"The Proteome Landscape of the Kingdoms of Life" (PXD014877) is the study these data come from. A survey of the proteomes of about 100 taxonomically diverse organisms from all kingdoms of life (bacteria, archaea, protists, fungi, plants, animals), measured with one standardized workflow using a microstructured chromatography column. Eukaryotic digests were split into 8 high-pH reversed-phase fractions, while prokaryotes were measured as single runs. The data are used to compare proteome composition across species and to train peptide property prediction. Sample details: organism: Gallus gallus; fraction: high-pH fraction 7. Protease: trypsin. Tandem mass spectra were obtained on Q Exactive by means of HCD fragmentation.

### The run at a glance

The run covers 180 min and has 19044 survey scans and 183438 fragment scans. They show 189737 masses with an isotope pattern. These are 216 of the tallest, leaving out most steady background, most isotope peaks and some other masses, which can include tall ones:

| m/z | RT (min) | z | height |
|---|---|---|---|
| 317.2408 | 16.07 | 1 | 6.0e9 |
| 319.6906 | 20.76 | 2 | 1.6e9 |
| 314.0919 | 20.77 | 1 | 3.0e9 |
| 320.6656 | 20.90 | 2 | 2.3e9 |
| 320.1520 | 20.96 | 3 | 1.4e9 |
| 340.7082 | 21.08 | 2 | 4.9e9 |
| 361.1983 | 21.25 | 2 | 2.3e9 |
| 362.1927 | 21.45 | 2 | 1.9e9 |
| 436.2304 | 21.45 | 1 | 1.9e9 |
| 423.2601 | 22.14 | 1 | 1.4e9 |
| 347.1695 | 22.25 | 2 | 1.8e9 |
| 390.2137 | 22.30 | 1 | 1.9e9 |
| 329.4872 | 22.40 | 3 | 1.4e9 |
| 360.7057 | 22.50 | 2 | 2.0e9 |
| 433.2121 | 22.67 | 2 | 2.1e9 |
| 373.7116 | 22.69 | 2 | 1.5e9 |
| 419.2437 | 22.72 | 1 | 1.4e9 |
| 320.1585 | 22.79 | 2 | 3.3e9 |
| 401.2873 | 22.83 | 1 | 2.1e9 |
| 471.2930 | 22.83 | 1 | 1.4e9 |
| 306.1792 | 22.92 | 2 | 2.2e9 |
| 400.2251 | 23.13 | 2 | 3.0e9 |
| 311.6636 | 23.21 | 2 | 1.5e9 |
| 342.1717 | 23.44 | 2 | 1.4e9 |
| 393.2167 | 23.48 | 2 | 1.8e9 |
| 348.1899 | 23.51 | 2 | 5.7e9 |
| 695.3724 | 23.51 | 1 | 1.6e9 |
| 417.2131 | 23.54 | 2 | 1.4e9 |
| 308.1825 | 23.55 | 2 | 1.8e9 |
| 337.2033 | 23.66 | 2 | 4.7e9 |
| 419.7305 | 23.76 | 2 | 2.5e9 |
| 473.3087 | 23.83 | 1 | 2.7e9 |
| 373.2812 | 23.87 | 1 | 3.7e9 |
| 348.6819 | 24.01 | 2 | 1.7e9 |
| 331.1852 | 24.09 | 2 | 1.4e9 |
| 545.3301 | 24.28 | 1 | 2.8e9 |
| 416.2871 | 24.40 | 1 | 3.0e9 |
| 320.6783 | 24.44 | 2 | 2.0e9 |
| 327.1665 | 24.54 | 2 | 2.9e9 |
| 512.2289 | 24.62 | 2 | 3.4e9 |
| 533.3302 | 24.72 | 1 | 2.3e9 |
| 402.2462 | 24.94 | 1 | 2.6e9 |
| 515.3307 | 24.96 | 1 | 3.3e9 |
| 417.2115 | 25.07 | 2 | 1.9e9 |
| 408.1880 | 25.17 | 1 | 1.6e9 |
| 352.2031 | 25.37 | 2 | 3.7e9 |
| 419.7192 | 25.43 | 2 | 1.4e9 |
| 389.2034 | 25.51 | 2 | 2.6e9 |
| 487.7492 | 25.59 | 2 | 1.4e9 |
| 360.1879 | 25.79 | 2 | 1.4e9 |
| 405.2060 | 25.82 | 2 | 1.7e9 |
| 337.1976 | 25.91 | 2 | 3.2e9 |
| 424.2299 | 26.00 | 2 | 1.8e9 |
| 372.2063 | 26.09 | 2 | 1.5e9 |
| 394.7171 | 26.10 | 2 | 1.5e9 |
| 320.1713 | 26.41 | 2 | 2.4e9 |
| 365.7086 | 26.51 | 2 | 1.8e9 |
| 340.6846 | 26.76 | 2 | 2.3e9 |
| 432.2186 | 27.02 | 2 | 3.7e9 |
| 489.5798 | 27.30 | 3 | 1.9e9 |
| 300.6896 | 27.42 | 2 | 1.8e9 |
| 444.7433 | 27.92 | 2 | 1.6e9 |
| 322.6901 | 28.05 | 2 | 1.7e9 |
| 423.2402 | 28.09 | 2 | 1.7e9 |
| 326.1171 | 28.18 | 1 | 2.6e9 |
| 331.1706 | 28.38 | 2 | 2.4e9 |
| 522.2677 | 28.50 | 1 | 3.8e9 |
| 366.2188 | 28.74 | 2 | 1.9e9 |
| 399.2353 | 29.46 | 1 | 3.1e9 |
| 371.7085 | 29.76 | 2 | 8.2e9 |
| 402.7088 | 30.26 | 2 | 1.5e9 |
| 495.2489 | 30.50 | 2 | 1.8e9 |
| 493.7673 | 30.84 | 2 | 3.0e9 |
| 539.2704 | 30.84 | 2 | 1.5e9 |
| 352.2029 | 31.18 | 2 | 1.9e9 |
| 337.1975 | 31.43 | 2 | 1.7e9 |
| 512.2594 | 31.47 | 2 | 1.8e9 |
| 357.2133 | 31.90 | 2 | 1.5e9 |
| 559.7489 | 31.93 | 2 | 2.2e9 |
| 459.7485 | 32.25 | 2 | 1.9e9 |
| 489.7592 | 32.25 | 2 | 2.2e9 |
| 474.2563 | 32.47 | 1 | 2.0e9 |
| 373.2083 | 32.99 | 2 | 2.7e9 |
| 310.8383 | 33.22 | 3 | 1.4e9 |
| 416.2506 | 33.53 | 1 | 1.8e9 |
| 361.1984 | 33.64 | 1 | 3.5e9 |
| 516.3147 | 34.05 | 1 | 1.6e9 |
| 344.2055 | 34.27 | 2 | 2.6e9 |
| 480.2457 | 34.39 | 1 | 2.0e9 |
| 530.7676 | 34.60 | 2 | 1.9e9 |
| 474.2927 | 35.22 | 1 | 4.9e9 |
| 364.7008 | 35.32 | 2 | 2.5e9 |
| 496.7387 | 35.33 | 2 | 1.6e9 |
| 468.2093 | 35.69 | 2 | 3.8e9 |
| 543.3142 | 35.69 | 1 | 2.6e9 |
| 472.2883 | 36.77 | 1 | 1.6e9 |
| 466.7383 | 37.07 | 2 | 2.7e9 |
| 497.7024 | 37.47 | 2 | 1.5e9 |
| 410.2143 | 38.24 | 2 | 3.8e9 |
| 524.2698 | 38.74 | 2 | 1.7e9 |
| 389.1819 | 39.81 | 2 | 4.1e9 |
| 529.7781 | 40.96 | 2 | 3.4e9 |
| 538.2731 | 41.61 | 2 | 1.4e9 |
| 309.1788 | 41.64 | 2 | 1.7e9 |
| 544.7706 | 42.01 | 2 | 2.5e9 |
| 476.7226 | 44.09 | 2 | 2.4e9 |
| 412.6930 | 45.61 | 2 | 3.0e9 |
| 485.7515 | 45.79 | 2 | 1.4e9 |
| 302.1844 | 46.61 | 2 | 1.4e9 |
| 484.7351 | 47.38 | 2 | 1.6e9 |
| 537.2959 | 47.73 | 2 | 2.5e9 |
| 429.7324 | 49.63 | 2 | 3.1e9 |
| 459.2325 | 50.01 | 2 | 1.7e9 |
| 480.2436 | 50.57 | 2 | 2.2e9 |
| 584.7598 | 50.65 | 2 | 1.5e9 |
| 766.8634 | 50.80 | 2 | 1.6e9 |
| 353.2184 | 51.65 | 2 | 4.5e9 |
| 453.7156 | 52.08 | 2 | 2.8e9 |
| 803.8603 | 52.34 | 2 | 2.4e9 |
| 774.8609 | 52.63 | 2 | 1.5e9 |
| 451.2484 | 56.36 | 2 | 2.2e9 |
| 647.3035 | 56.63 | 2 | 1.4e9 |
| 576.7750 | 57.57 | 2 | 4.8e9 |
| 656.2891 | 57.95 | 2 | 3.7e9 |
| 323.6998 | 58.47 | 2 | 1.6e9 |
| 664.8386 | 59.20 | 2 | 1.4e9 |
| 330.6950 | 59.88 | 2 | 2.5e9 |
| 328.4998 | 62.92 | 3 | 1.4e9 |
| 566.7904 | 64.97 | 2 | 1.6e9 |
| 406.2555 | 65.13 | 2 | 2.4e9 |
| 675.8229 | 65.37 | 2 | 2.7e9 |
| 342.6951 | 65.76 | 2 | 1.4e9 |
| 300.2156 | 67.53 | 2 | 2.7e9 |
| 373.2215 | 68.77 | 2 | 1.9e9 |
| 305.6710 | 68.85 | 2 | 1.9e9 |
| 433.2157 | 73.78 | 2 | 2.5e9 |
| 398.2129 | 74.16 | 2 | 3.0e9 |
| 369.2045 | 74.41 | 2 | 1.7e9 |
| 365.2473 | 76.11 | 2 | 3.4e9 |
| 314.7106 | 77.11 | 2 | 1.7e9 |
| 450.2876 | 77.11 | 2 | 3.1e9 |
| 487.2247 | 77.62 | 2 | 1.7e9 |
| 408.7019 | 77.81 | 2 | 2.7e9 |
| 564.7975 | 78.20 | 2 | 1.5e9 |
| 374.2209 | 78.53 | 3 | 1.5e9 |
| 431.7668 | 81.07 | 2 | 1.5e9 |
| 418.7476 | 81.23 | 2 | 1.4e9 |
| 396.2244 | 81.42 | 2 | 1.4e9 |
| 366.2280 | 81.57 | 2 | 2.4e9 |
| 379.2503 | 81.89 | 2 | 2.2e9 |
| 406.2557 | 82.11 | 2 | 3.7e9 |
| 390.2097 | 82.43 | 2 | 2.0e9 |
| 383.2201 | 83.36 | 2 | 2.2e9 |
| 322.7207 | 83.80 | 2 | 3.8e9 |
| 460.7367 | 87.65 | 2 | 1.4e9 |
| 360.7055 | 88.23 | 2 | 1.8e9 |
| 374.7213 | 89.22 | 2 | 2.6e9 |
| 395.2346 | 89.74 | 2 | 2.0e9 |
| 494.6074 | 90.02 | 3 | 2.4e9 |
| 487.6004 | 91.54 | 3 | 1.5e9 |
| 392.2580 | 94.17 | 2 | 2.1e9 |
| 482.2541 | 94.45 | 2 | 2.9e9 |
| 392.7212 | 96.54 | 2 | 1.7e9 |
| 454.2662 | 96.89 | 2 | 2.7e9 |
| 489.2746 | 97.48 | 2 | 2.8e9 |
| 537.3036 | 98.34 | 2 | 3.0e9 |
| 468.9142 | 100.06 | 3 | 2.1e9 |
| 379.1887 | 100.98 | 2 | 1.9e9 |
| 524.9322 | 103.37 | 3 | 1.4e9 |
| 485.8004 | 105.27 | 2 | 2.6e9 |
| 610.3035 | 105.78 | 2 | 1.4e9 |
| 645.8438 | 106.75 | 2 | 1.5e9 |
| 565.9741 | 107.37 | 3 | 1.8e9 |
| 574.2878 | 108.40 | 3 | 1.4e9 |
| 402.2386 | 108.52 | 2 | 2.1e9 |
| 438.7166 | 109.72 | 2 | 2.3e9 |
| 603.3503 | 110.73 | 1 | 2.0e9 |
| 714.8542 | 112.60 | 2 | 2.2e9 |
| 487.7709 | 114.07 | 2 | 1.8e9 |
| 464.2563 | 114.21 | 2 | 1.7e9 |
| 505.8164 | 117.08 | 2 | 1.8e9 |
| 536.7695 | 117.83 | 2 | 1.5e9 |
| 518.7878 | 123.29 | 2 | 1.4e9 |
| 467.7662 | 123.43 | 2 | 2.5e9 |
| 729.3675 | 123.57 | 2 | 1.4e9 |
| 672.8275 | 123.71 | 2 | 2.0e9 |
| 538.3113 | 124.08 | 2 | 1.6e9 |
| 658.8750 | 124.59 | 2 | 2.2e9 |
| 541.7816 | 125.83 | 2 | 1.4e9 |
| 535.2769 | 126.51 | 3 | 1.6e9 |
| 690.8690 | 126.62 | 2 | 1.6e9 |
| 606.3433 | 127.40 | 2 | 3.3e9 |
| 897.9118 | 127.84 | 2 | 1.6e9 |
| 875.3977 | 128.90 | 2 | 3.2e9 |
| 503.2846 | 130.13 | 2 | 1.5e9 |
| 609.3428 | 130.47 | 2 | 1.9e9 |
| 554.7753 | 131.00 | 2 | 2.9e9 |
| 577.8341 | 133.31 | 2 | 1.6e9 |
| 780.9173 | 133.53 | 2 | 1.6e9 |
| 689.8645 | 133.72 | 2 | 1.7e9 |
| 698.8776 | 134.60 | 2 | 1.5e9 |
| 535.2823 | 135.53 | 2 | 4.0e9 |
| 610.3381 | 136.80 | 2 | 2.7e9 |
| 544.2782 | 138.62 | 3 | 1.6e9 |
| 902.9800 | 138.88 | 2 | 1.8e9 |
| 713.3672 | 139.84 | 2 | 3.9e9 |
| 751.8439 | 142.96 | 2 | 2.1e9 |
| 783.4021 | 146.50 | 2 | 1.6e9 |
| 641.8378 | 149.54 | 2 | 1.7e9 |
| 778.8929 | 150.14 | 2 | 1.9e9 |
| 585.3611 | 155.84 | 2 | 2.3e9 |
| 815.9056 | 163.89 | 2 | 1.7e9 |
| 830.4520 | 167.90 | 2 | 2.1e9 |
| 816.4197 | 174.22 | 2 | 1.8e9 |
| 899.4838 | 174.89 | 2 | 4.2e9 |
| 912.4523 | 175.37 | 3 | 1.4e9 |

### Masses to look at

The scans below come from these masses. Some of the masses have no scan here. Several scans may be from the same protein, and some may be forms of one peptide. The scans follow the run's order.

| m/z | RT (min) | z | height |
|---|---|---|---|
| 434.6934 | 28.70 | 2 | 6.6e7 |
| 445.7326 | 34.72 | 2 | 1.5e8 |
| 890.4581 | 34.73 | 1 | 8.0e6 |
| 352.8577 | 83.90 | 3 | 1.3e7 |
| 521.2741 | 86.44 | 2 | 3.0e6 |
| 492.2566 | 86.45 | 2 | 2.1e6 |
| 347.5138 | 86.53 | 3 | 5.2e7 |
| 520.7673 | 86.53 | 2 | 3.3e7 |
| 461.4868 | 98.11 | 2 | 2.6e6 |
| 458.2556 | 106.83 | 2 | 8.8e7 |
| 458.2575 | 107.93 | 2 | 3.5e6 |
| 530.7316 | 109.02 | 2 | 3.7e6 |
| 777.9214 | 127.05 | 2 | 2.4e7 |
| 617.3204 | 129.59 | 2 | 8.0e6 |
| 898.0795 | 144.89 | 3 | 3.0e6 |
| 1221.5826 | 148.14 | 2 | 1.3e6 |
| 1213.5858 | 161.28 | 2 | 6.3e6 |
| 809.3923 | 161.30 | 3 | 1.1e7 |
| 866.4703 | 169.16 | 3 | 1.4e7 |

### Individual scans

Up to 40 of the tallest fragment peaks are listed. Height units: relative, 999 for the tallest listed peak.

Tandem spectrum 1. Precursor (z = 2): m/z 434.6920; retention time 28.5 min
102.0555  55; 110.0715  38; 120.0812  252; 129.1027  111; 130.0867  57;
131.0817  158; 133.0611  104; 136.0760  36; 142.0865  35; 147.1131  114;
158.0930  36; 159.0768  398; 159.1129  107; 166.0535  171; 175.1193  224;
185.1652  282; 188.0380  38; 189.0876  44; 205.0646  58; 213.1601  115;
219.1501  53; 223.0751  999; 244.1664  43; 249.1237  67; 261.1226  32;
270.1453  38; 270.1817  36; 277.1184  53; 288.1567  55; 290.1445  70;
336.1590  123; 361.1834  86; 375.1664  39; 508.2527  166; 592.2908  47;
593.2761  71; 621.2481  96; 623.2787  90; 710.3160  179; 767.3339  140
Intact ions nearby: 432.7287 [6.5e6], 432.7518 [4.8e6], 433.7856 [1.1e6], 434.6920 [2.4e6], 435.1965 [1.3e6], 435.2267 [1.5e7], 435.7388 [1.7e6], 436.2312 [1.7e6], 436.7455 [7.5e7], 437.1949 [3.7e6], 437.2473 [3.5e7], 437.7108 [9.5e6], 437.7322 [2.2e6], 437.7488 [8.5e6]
Peaks accounted for: 120.0812 imm(F), 131.0817 a2, 158.0930 y1-NH3, 159.0768 b2, 175.1193 y1, 290.1445 y2, 361.1834 y3, 375.1664 y7-H2O^2+, 508.2527 y4, 623.2787 y5, 710.3160 y6, 767.3339 y7
Assignment: TGSDFADR (very high)
Protein: DNA polymerase delta subunit 2 (POLD2, A0A8V0Z2P7)

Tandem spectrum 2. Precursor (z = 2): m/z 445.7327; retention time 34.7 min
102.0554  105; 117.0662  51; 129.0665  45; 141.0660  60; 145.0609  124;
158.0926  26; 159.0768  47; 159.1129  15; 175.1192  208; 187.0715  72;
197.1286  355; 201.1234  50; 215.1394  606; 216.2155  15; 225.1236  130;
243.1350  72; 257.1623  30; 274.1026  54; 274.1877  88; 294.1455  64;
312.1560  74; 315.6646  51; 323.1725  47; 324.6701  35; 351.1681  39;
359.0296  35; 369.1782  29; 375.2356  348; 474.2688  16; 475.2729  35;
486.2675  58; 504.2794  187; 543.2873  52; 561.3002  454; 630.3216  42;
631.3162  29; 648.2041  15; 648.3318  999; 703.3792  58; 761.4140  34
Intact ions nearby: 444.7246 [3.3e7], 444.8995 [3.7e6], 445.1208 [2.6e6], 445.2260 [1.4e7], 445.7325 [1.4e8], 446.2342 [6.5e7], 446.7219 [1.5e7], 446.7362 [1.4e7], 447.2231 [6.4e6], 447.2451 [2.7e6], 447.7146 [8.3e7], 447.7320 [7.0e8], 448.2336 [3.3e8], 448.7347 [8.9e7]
Peaks accounted for: 102.0554 a1, 117.0662 internal-SG-CO, 145.0609 internal-SG, 158.0926 y1-NH3, 159.0768 internal-GE-CO, 175.1192 y1, 187.0715 internal-GE, 201.1234 internal-LS, 215.1394 a2, 225.1236 b2-H2O, 243.1350 b2, 257.1623 y2-NH3, 274.1026 internal-SGE, 274.1877 y2, 312.1560 b3-H2O, 315.6646 y6-H2O^2+, 324.6701 y6^2+, 369.1782 b4-H2O, 375.2356 y3, 486.2675 y4-H2O, 504.2794 y4, 543.2873 y5-H2O, 561.3002 y5, 630.3216 y6-H2O, 648.3318 y6, 761.4140 y7
Assignment: ELSGETVR (very high)
Protein: NADH dehydrogenase [ubiquinone] iron-sulfur protein 2, mitochondrial (NDUFS2, A0A8V1AEY5)

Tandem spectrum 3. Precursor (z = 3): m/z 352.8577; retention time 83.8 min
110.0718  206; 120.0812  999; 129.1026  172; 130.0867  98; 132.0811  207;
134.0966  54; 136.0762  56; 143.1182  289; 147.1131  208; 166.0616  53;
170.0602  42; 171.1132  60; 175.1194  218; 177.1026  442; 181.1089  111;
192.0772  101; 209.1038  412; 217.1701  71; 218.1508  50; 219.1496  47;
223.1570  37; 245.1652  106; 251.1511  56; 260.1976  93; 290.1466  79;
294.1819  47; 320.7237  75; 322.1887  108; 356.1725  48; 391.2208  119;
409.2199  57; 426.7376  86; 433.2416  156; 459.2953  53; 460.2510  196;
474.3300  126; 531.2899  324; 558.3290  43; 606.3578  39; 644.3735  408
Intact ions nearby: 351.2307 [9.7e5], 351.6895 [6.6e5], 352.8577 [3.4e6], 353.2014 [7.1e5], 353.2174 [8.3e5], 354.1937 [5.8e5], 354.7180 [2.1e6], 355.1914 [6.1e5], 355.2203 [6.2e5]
Peaks accounted for: 110.0718 imm(H), 120.0812 imm(F), 143.1182 internal-GL-CO, 171.1132 internal-GL, 175.1194 y1, 177.1026 a2, 181.1089 internal-AH-CO, 209.1038 internal-AH, 223.1570 internal-HL-CO, 251.1511 internal-HL, 290.1466 y2, 322.1887 internal-AHL, 356.1725 internal-FAH, 391.2208 y7^2+, 426.7376 y8^2+, 460.2510 y4, 531.2899 y5, 644.3735 y6
Assignment: GFAHLAGLDR (very high)
Protein: NADH dehydrogenase [ubiquinone] iron-sulfur protein 2, mitochondrial (NDUFS2, A0A8V1AEY5)

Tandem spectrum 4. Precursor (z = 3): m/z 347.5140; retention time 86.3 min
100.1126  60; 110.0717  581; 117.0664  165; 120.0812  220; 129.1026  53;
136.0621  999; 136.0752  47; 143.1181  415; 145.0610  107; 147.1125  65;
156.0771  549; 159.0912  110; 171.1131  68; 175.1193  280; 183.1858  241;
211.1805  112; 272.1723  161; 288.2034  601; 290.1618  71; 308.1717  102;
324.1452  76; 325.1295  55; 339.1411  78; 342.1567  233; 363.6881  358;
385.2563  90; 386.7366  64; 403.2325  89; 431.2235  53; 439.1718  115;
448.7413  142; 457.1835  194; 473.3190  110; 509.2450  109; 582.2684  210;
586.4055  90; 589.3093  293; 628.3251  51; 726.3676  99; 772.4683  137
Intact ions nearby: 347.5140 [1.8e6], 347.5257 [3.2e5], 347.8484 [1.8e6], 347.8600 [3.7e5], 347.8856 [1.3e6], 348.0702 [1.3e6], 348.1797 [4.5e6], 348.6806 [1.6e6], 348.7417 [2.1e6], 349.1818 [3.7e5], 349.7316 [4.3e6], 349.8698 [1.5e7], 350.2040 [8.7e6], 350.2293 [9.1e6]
Peaks accounted for: 110.0717 imm(H), 117.0664 a2, 145.0610 b2, 159.0912 imm(W), 175.1193 y1, 288.2034 y2, 308.1717 internal-GIH, 363.6881 y5^2+, 403.2325 y3, 439.1718 internal-HWD, 448.7413 y7^2+, 589.3093 y4, 726.3676 y5
Assignment: GSGIHWDLR (very high)
Protein: NADH dehydrogenase [ubiquinone] iron-sulfur protein 2, mitochondrial (NDUFS2, A0A8V1AEY5)

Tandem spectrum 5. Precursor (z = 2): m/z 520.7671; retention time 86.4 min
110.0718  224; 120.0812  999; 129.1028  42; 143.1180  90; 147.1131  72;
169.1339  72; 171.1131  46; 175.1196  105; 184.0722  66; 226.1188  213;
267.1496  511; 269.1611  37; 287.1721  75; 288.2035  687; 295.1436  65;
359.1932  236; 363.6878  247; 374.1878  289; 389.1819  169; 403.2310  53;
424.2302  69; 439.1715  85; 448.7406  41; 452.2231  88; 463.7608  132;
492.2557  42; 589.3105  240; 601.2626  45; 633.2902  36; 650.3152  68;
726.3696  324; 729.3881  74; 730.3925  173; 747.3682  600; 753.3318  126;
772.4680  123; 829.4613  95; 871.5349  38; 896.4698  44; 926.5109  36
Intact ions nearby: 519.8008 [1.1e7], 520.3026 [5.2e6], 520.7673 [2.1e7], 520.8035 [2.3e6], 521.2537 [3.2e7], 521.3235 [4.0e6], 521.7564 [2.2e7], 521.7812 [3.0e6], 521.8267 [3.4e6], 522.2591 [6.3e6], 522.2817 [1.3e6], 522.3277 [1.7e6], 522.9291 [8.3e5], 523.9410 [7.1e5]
The same neutral mass as scan 4, in a different charge state and at about the same time. The peaks in common include scan 4's y1, y2, y3, y4, y5, y5^2+ and y7^2+.
Peaks accounted for: 110.0718 imm(H), 175.1196 y1, 184.0722 b3-H2O, 288.2035 y2, 363.6878 y5^2+, 403.2310 y3, 424.2302 a5, 439.1715 internal-HWD, 448.7406 y7^2+, 452.2231 b5, 492.2557 y8^2+, 589.3105 y4, 726.3696 y5, 753.3318 b7, 896.4698 y7
Assignment: GSGIHWDLR (very high)
Protein: NADH dehydrogenase [ubiquinone] iron-sulfur protein 2, mitochondrial (NDUFS2, A0A8V1AEY5)

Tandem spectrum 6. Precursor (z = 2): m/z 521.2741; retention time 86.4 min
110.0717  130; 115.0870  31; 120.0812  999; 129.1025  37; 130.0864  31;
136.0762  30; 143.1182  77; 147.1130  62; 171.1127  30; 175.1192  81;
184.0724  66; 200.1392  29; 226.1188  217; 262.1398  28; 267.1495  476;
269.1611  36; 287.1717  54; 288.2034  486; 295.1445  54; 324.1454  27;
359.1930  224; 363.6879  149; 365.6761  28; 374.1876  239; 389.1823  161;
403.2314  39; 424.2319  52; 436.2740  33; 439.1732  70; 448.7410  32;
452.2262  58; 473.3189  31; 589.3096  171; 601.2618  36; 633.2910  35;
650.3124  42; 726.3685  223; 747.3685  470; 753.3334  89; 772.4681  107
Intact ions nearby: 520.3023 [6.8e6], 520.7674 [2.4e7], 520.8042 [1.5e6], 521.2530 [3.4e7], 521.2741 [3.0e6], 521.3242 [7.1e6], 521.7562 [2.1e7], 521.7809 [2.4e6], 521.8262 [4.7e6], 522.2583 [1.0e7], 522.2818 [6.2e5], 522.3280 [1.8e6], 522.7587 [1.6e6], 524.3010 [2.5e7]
Peaks accounted for: 110.0717 imm(H), 175.1192 y1, 184.0724 b3-H2O, 288.2034 y2, 363.6879 y5^2+, 403.2314 y3, 424.2319 a5, 439.1732 internal-HWD, 448.7410 y7^2+, 452.2262 b5, 589.3096 y4, 726.3685 y5, 753.3334 b7
Assignment: GSGIHWDLR via the M+1 peak (high)
Protein: NADH dehydrogenase [ubiquinone] iron-sulfur protein 2, mitochondrial (NDUFS2, A0A8V1AEY5)

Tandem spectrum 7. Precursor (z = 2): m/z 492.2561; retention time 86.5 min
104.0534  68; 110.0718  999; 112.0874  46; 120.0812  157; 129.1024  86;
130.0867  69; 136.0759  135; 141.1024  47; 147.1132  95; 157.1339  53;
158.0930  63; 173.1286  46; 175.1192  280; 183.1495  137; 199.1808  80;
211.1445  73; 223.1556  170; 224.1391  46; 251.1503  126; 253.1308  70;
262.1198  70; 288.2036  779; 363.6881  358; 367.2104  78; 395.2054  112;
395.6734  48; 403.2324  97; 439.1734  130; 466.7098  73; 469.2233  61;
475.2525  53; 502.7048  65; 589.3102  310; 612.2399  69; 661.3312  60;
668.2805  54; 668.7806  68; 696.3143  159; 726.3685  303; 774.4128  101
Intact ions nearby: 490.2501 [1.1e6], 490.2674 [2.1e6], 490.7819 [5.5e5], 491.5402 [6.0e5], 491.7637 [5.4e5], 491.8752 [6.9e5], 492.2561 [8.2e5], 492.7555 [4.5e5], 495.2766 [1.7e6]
Against scan 5, this peptide measures about 57.02 Da lighter. Recurring here: that scan's y1, y2, y3, y4, y5 and y5^2+. Shifted by that mass: that scan's b5 to 395.2054 (b4 here), b7 to 696.3143 (b6 here).
Peaks accounted for: 110.0718 imm(H), 112.0874 imm(R-NH3), 158.0930 y1-NH3, 175.1192 y1, 223.1556 internal-IH-CO, 251.1503 internal-IH, 288.2036 y2, 363.6881 y5^2+, 367.2104 a4, 395.2054 b4, 403.2324 y3, 439.1734 internal-HWD, 589.3102 y4, 696.3143 b6, 726.3685 y5
Assignment: SGIHWDLR (very high)
Protein: NADH dehydrogenase [ubiquinone] iron-sulfur protein 2, mitochondrial (NDUFS2, A0A8V1AEY5)

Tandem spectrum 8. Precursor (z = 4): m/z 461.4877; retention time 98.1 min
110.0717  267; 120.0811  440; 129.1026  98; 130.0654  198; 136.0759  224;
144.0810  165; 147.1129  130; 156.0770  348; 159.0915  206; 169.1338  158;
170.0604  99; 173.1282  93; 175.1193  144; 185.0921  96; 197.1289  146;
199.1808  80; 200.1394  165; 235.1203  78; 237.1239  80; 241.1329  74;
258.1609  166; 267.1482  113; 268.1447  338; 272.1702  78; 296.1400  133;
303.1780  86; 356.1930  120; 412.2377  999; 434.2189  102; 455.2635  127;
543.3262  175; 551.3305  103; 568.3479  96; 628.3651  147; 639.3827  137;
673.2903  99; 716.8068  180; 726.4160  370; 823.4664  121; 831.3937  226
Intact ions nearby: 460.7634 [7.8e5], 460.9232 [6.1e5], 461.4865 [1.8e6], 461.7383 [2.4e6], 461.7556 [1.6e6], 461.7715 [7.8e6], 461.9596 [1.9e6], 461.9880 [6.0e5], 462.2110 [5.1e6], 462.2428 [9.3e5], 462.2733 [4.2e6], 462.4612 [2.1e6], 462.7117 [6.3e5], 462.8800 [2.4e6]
Peaks accounted for: 110.0717 imm(H), 129.1026 y1-H2O, 147.1129 y1, 159.0915 imm(W), 258.1609 a2, 267.1482 y2-NH3, 268.1447 b2-H2O, 551.3305 y5
Assignment: WVPPPWNDK[Carbamidomethyl]DPVAHK (very low)
Protein: NADH dehydrogenase [ubiquinone] iron-sulfur protein 2, mitochondrial (NDUFS2, A0A8V1AEY5), if the peptide is right

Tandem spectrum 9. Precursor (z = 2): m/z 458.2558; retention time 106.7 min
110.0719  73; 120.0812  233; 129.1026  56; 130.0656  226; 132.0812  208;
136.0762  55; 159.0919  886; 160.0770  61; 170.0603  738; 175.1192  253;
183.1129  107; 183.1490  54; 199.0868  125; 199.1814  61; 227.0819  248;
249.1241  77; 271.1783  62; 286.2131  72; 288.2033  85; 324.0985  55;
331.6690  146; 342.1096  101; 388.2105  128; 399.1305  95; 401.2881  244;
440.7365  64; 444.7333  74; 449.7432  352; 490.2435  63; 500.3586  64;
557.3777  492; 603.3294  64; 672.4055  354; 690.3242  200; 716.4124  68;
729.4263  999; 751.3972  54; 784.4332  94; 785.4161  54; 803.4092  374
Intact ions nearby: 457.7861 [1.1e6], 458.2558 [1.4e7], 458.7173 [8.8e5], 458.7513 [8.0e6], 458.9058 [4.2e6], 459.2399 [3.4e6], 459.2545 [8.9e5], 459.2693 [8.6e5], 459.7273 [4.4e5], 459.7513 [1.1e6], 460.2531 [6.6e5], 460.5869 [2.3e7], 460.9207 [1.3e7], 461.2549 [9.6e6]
Peaks accounted for: 159.0919 imm(W), 175.1192 y1, 271.1783 y2-NH3, 288.2033 y2, 401.2881 y3, 449.7432 precursor-NH3^2+, 500.3586 y4, 557.3777 y5, 672.4055 y6, 729.4263 y7
Assignment: WGDGVLLR (very high)
Protein: DNA polymerase delta subunit 2 (POLD2, A0A8V0Z2P7)

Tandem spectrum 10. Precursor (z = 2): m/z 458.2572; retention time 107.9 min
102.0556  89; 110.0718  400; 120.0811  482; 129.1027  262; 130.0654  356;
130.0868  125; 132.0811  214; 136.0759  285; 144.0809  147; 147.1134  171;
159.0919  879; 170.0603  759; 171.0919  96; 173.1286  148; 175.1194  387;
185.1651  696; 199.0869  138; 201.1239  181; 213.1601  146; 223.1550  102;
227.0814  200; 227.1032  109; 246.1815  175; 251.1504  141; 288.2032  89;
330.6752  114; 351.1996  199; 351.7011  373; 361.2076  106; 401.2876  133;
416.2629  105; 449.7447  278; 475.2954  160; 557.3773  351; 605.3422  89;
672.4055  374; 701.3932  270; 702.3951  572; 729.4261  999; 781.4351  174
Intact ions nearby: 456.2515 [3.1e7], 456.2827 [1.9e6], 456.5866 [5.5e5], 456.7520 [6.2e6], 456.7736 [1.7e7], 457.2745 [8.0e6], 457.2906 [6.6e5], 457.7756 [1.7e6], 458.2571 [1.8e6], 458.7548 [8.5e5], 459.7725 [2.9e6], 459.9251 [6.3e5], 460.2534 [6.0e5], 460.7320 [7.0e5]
The same precursor as scan 9. Shared peaks include scan 9's y1, y2, y3, y5, y6 and y7.
Peaks accounted for: 159.0919 imm(W), 175.1194 y1, 288.2032 y2, 401.2876 y3, 449.7447 precursor-NH3^2+, 557.3773 y5, 672.4055 y6, 729.4261 y7
Assignment: WGDGVLLR (very high)
Protein: DNA polymerase delta subunit 2 (POLD2, A0A8V0Z2P7)

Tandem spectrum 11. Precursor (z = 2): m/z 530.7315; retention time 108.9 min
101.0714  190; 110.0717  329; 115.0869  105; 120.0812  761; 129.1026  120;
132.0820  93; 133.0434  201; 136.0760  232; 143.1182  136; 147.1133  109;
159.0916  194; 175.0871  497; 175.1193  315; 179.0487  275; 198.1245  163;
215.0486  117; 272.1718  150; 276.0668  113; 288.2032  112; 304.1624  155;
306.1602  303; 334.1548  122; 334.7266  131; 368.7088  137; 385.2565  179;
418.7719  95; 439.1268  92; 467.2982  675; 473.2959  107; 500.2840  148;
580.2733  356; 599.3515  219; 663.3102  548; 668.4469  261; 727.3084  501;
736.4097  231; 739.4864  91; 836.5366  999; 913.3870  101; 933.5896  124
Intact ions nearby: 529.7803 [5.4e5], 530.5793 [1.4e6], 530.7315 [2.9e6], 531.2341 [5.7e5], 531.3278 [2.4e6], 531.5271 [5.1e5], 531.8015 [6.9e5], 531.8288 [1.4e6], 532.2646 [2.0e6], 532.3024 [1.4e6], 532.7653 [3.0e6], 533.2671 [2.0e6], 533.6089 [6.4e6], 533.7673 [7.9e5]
Peaks accounted for: 120.0812 imm(F), 159.0916 imm(W), 175.1193 y1, 304.1624 y2, 306.1602 a2, 334.1548 b2, 580.2733 y4, 663.3102 y5-CH4SO, 727.3084 y5, 913.3870 y6
Assignment: FWM[Oxidation]FEER (very high)
Protein: NADH dehydrogenase [ubiquinone] iron-sulfur protein 2, mitochondrial (NDUFS2, A0A8V1AEY5) (or a close relative)

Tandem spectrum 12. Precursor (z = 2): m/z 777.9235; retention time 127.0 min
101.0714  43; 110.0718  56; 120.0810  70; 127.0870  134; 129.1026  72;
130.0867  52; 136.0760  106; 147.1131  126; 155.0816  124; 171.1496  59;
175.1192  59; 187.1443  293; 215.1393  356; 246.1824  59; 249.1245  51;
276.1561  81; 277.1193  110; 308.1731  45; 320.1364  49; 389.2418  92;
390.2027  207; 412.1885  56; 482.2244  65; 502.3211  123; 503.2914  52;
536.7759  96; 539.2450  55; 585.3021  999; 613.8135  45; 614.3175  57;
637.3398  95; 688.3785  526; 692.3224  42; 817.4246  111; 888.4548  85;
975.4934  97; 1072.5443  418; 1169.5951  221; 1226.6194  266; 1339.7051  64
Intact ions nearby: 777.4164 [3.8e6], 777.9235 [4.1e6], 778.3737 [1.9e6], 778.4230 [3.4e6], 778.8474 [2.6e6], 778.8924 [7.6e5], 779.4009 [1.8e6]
Peaks accounted for: 120.0810 imm(F), 127.0870 internal-GP-CO, 155.0816 internal-GP, 175.1192 y1, 187.1443 a2, 215.1393 b2, 249.1245 internal-TF, 482.2244 internal-PPSAE, 536.7759 y10^2+, 585.3021 y11^2+, 613.8135 y12^2+, 614.3175 y12^2+ M+1, 688.3785 y6, 817.4246 y7, 888.4548 y8, 975.4934 y9, 1072.5443 y10, 1169.5951 y11, 1226.6194 y12, 1339.7051 y13
Assignment: TLLGPPSAEPPTFAR via the M+1 peak (very high)
Protein: DNA polymerase delta subunit 2 (POLD2, A0A8V0Z2P7)

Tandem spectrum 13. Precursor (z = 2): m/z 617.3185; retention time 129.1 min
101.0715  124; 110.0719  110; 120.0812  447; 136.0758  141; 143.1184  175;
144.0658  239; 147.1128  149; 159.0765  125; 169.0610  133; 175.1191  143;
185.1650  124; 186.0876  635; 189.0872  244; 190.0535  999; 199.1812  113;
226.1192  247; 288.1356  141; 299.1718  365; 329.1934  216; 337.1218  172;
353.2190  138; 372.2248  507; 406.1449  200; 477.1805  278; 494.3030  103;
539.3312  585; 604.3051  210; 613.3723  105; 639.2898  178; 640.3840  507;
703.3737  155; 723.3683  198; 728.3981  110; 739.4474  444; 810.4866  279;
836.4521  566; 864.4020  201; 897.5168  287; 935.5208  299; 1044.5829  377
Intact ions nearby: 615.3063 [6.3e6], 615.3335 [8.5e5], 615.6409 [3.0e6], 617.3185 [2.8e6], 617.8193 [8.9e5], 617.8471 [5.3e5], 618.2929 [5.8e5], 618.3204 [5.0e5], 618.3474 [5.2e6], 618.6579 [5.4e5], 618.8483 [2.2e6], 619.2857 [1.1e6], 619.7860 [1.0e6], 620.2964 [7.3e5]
Peaks accounted for: 120.0812 imm(F), 159.0765 internal-SA, 175.1191 y1, 190.0535 b1, 329.1934 y3, 337.1218 b2, 406.1449 b3-H2O, 477.1805 b4-H2O, 539.3312 y5, 640.3840 y6, 739.4474 y7, 810.4866 y8, 897.5168 y9, 1044.5829 y10
Assignment: [Acetyl]-M[Oxidation]FSAVTPLPGR (very high)
Protein: DNA polymerase delta subunit 2 (POLD2, A0A8V0Z2P7)
Another precursor seems to contribute: ANLVINDSFIK, charge 2, m/z 617.34; its peaks: 147.1128 y1, 186.0876 b2, 299.1718 b3, 723.3683 y6, 836.4521 y7, 935.5208 y8

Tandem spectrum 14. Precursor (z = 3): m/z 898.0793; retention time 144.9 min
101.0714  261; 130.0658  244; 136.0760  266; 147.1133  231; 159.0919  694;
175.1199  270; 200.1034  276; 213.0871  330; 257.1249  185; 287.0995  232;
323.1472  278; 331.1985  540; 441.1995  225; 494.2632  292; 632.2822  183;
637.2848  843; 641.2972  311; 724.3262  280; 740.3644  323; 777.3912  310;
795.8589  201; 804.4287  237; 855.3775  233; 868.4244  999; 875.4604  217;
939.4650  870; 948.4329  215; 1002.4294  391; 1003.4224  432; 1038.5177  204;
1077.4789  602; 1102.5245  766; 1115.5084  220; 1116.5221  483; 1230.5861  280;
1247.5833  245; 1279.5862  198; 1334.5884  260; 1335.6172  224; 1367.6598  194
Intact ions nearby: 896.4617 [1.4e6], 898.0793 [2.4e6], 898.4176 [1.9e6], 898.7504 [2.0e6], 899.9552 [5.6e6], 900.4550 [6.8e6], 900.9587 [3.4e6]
Peaks accounted for: 101.0714 imm(Q), 136.0760 imm(Y), 147.1133 y1, 159.0919 imm(W), 200.1034 internal-AQ, 213.0871 internal-PD, 257.1249 internal-QQ, 323.1472 b3, 331.1985 y3, 441.1995 internal-PDVE, 494.2632 y4, 632.2822 b10^2+, 637.2848 b5, 641.2972 y5, 740.3644 y6, 795.8589 b13^2+, 804.4287 y8-CH4SO, 868.4244 y8, 875.4604 y9-CH4SO, 939.4650 y9, 948.4329 b8, 1077.4789 b9, 1102.5245 y10, 1230.5861 y11, 1334.5884 b11
Assignment: GHQWQPDVEWAQQYAGAVM[Oxidation]YPSK (very high)
Protein: NADH dehydrogenase [ubiquinone] iron-sulfur protein 2, mitochondrial (NDUFS2, A0A8V1AEY5)

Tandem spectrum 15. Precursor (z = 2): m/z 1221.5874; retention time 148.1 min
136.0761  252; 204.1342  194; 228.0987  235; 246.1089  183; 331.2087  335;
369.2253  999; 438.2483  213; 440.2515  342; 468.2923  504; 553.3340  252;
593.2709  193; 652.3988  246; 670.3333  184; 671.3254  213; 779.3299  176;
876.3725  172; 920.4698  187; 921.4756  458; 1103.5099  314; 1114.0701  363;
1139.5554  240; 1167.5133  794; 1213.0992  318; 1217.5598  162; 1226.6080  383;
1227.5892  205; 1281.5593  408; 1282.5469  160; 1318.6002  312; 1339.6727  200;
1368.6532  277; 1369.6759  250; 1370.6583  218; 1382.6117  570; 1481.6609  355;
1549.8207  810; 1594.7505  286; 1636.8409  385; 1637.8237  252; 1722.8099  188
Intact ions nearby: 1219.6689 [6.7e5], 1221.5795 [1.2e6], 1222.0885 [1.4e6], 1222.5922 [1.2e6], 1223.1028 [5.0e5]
Peaks accounted for: 136.0761 imm(Y), 228.0987 b3-H2O, 246.1089 b3, 331.2087 y3, 440.2515 internal-PTLQ, 553.3340 internal-PTLQL, 593.2709 y5, 652.3988 internal-PTLQLV, 779.3299 y7, 1103.5099 y10-CH4SO, 1167.5133 y10, 1217.5598 y11-CH4SO, 1281.5593 y11, 1318.6002 y12-CH4SO, 1382.6117 y12, 1481.6609 y13, 1594.7505 y14, 1722.8099 y15
Assignment: SSAYPTLQLVTNPYQADM[Oxidation]DGVR (high)
Protein: DNA polymerase delta subunit 2 (POLD2, A0A8V0Z2P7)

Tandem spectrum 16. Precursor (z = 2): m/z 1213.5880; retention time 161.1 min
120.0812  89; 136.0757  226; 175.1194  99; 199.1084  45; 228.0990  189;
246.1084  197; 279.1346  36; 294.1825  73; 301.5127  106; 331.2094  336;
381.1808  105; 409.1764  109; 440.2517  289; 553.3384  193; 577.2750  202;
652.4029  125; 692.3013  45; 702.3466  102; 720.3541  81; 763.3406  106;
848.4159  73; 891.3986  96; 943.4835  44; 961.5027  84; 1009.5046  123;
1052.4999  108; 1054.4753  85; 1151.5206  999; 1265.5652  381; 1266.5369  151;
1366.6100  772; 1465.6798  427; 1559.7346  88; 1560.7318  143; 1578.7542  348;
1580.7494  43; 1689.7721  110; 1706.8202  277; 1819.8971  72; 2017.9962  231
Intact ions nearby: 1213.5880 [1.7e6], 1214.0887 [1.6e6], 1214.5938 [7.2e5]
Against scan 15, the neutral mass is about 16.00 Da lighter. Recurring here: scan 15's b3 and y3. Moved by the same mass: that scan's y5 to 577.2750, y7 to 763.3406, y10 to 1151.5206, y11 to 1265.5652, y12 to 1366.6100.
Peaks accounted for: 136.0757 imm(Y), 175.1194 y1, 199.1084 internal-PT, 228.0990 b3-H2O, 246.1084 b3, 331.2094 y3, 409.1764 b4, 440.2517 internal-PTLQ, 553.3384 internal-PTLQL, 577.2750 y5, 652.4029 internal-PTLQLV, 692.3013 y6, 702.3466 b7-H2O, 720.3541 b7, 763.3406 y7, 848.4159 b8, 891.3986 y8, 943.4835 b9-H2O, 961.5027 b9, 1009.5046 y18^2+, 1054.4753 y9, 1151.5206 y10, 1265.5652 y11, 1366.6100 y12, 1465.6798 y13, 1560.7318 y14-H2O, 1578.7542 y14, 1689.7721 y15-NH3, 1706.8202 y15, 1819.8971 y16, 2017.9962 y18
Assignment: SSAYPTLQLVTNPYQADMDGVR (very high)
Protein: DNA polymerase delta subunit 2 (POLD2, A0A8V0Z2P7)

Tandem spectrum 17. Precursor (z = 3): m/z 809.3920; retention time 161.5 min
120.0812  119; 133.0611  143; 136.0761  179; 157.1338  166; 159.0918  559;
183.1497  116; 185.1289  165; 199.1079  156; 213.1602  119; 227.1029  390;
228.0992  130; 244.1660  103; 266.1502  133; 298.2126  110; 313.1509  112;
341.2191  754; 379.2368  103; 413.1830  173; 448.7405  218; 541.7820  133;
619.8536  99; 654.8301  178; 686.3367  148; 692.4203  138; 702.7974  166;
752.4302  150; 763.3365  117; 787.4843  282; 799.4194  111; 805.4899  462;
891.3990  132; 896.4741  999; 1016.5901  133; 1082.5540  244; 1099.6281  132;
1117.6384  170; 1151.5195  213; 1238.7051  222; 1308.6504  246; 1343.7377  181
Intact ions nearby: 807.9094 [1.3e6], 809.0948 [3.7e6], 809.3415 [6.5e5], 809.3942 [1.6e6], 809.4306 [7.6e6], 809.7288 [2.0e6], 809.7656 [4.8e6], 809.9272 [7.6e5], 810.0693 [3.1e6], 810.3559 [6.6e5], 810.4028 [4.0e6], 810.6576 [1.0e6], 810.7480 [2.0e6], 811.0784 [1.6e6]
Same neutral mass as scan 16, in a different charge state and at about the same time. Shared peaks include that scan's y7, y8 and y10.
Peaks accounted for: 136.0761 imm(Y), 228.0992 b3-H2O, 763.3365 y7, 891.3990 y8, 1151.5195 y10
Assignment: SSAYPTLQLVTNPYQADMDGVR (low)
Protein: DNA polymerase delta subunit 2 (POLD2, A0A8V0Z2P7), if the peptide is right

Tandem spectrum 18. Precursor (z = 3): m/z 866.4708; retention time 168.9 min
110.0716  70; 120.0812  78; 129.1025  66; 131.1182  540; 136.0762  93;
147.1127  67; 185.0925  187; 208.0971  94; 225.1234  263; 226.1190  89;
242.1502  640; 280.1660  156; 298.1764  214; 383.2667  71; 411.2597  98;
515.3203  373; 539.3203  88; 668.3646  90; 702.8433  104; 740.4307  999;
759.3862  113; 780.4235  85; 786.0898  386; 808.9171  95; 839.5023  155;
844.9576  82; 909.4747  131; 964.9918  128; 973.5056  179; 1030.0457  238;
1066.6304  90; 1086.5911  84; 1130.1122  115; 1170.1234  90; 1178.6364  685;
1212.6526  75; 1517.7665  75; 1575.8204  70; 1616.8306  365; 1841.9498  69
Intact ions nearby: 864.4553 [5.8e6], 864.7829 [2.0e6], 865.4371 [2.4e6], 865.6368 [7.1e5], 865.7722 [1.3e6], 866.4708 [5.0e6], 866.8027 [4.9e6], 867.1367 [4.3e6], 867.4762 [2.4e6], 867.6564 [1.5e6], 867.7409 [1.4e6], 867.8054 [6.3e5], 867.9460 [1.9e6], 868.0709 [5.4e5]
Peaks accounted for: 110.0716 imm(H), 129.1025 y1-H2O, 147.1127 y1, 185.0925 internal-PS, 225.1234 b2-NH3, 226.1190 internal-QP, 242.1502 b2, 280.1660 internal-PSI-H2O, 298.1764 internal-PSI, 411.2597 internal-PSIL, 515.3203 y5, 539.3203 b5, 668.3646 internal-PSILQE, 740.4307 y7, 786.0898 y21^3+, 839.5023 y8, 844.9576 y15^2+, 909.4747 y16^2+, 964.9918 y17-NH3^2+, 973.5056 y17^2+, 1030.0457 y18^2+, 1066.6304 y10, 1086.5911 y19^2+, 1130.1122 y20^2+, 1170.1234 y21-NH3^2+, 1178.6364 y21^2+, 1575.8204 y14
Assignment: LQPSILQEINEEHNLVPQPSLAK (very high)
Protein: DNA polymerase delta subunit 2 (POLD2, A0A8V0Z2P7)

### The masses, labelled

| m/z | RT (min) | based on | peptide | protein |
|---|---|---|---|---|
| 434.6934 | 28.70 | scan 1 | TGSDFADR | POLD2 |
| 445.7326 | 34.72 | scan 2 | ELSGETVR | NDUFS2 |
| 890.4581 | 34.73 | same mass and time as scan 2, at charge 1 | ELSGETVR | NDUFS2 |
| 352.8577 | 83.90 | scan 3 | GFAHLAGLDR | NDUFS2 |
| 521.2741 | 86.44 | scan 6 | GSGIHWDLR via the M+1 peak | NDUFS2 |
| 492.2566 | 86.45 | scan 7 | SGIHWDLR | NDUFS2 |
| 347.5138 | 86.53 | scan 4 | GSGIHWDLR | NDUFS2 |
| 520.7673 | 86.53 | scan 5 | GSGIHWDLR | NDUFS2 |
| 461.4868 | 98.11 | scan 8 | WVPPPWNDK[Carbamidomethyl]DPVAHK (only a guess) | NDUFS2, if the peptide is right |
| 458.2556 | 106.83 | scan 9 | WGDGVLLR | POLD2 |
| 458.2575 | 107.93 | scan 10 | WGDGVLLR | POLD2 |
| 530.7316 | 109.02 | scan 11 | FWM[Oxidation]FEER | NDUFS2 (or a close relative) |
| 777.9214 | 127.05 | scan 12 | TLLGPPSAEPPTFAR via the M+1 peak | POLD2 |
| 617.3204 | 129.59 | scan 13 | [Acetyl]-M[Oxidation]FSAVTPLPGR | POLD2 |
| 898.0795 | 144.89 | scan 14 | GHQWQPDVEWAQQYAGAVM[Oxidation]YPSK | NDUFS2 |
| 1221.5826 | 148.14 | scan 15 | SSAYPTLQLVTNPYQADM[Oxidation]DGVR | POLD2 |
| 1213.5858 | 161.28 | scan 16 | SSAYPTLQLVTNPYQADMDGVR | POLD2 |
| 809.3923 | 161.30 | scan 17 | SSAYPTLQLVTNPYQADMDGVR (uncertain) | POLD2, if the peptide is right |
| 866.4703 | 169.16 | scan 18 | LQPSILQEINEEHNLVPQPSLAK | POLD2 |

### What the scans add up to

- Scans 1, 9, 10, 12, 13, 15, 16 and 18: 6 peptides of DNA polymerase delta subunit 2 (POLD2, A0A8V0Z2P7). These scans cover residues 61-94, 132-139, 162-184 and 378-399 of its 526 residues. Scan 17 may belong here too.
- Scans 2, 3, 4, 5, 6, 7, 11 and 14: 6 peptides of NADH dehydrogenase [ubiquinone] iron-sulfur protein 2, mitochondrial (NDUFS2, A0A8V1AEY5). These scans cover residues 158-180, 224-231, 325-331, 419-427 and 552-561 of its 587 residues. 1 of the peptides could also come from a close relative. Scan 8 may belong here too.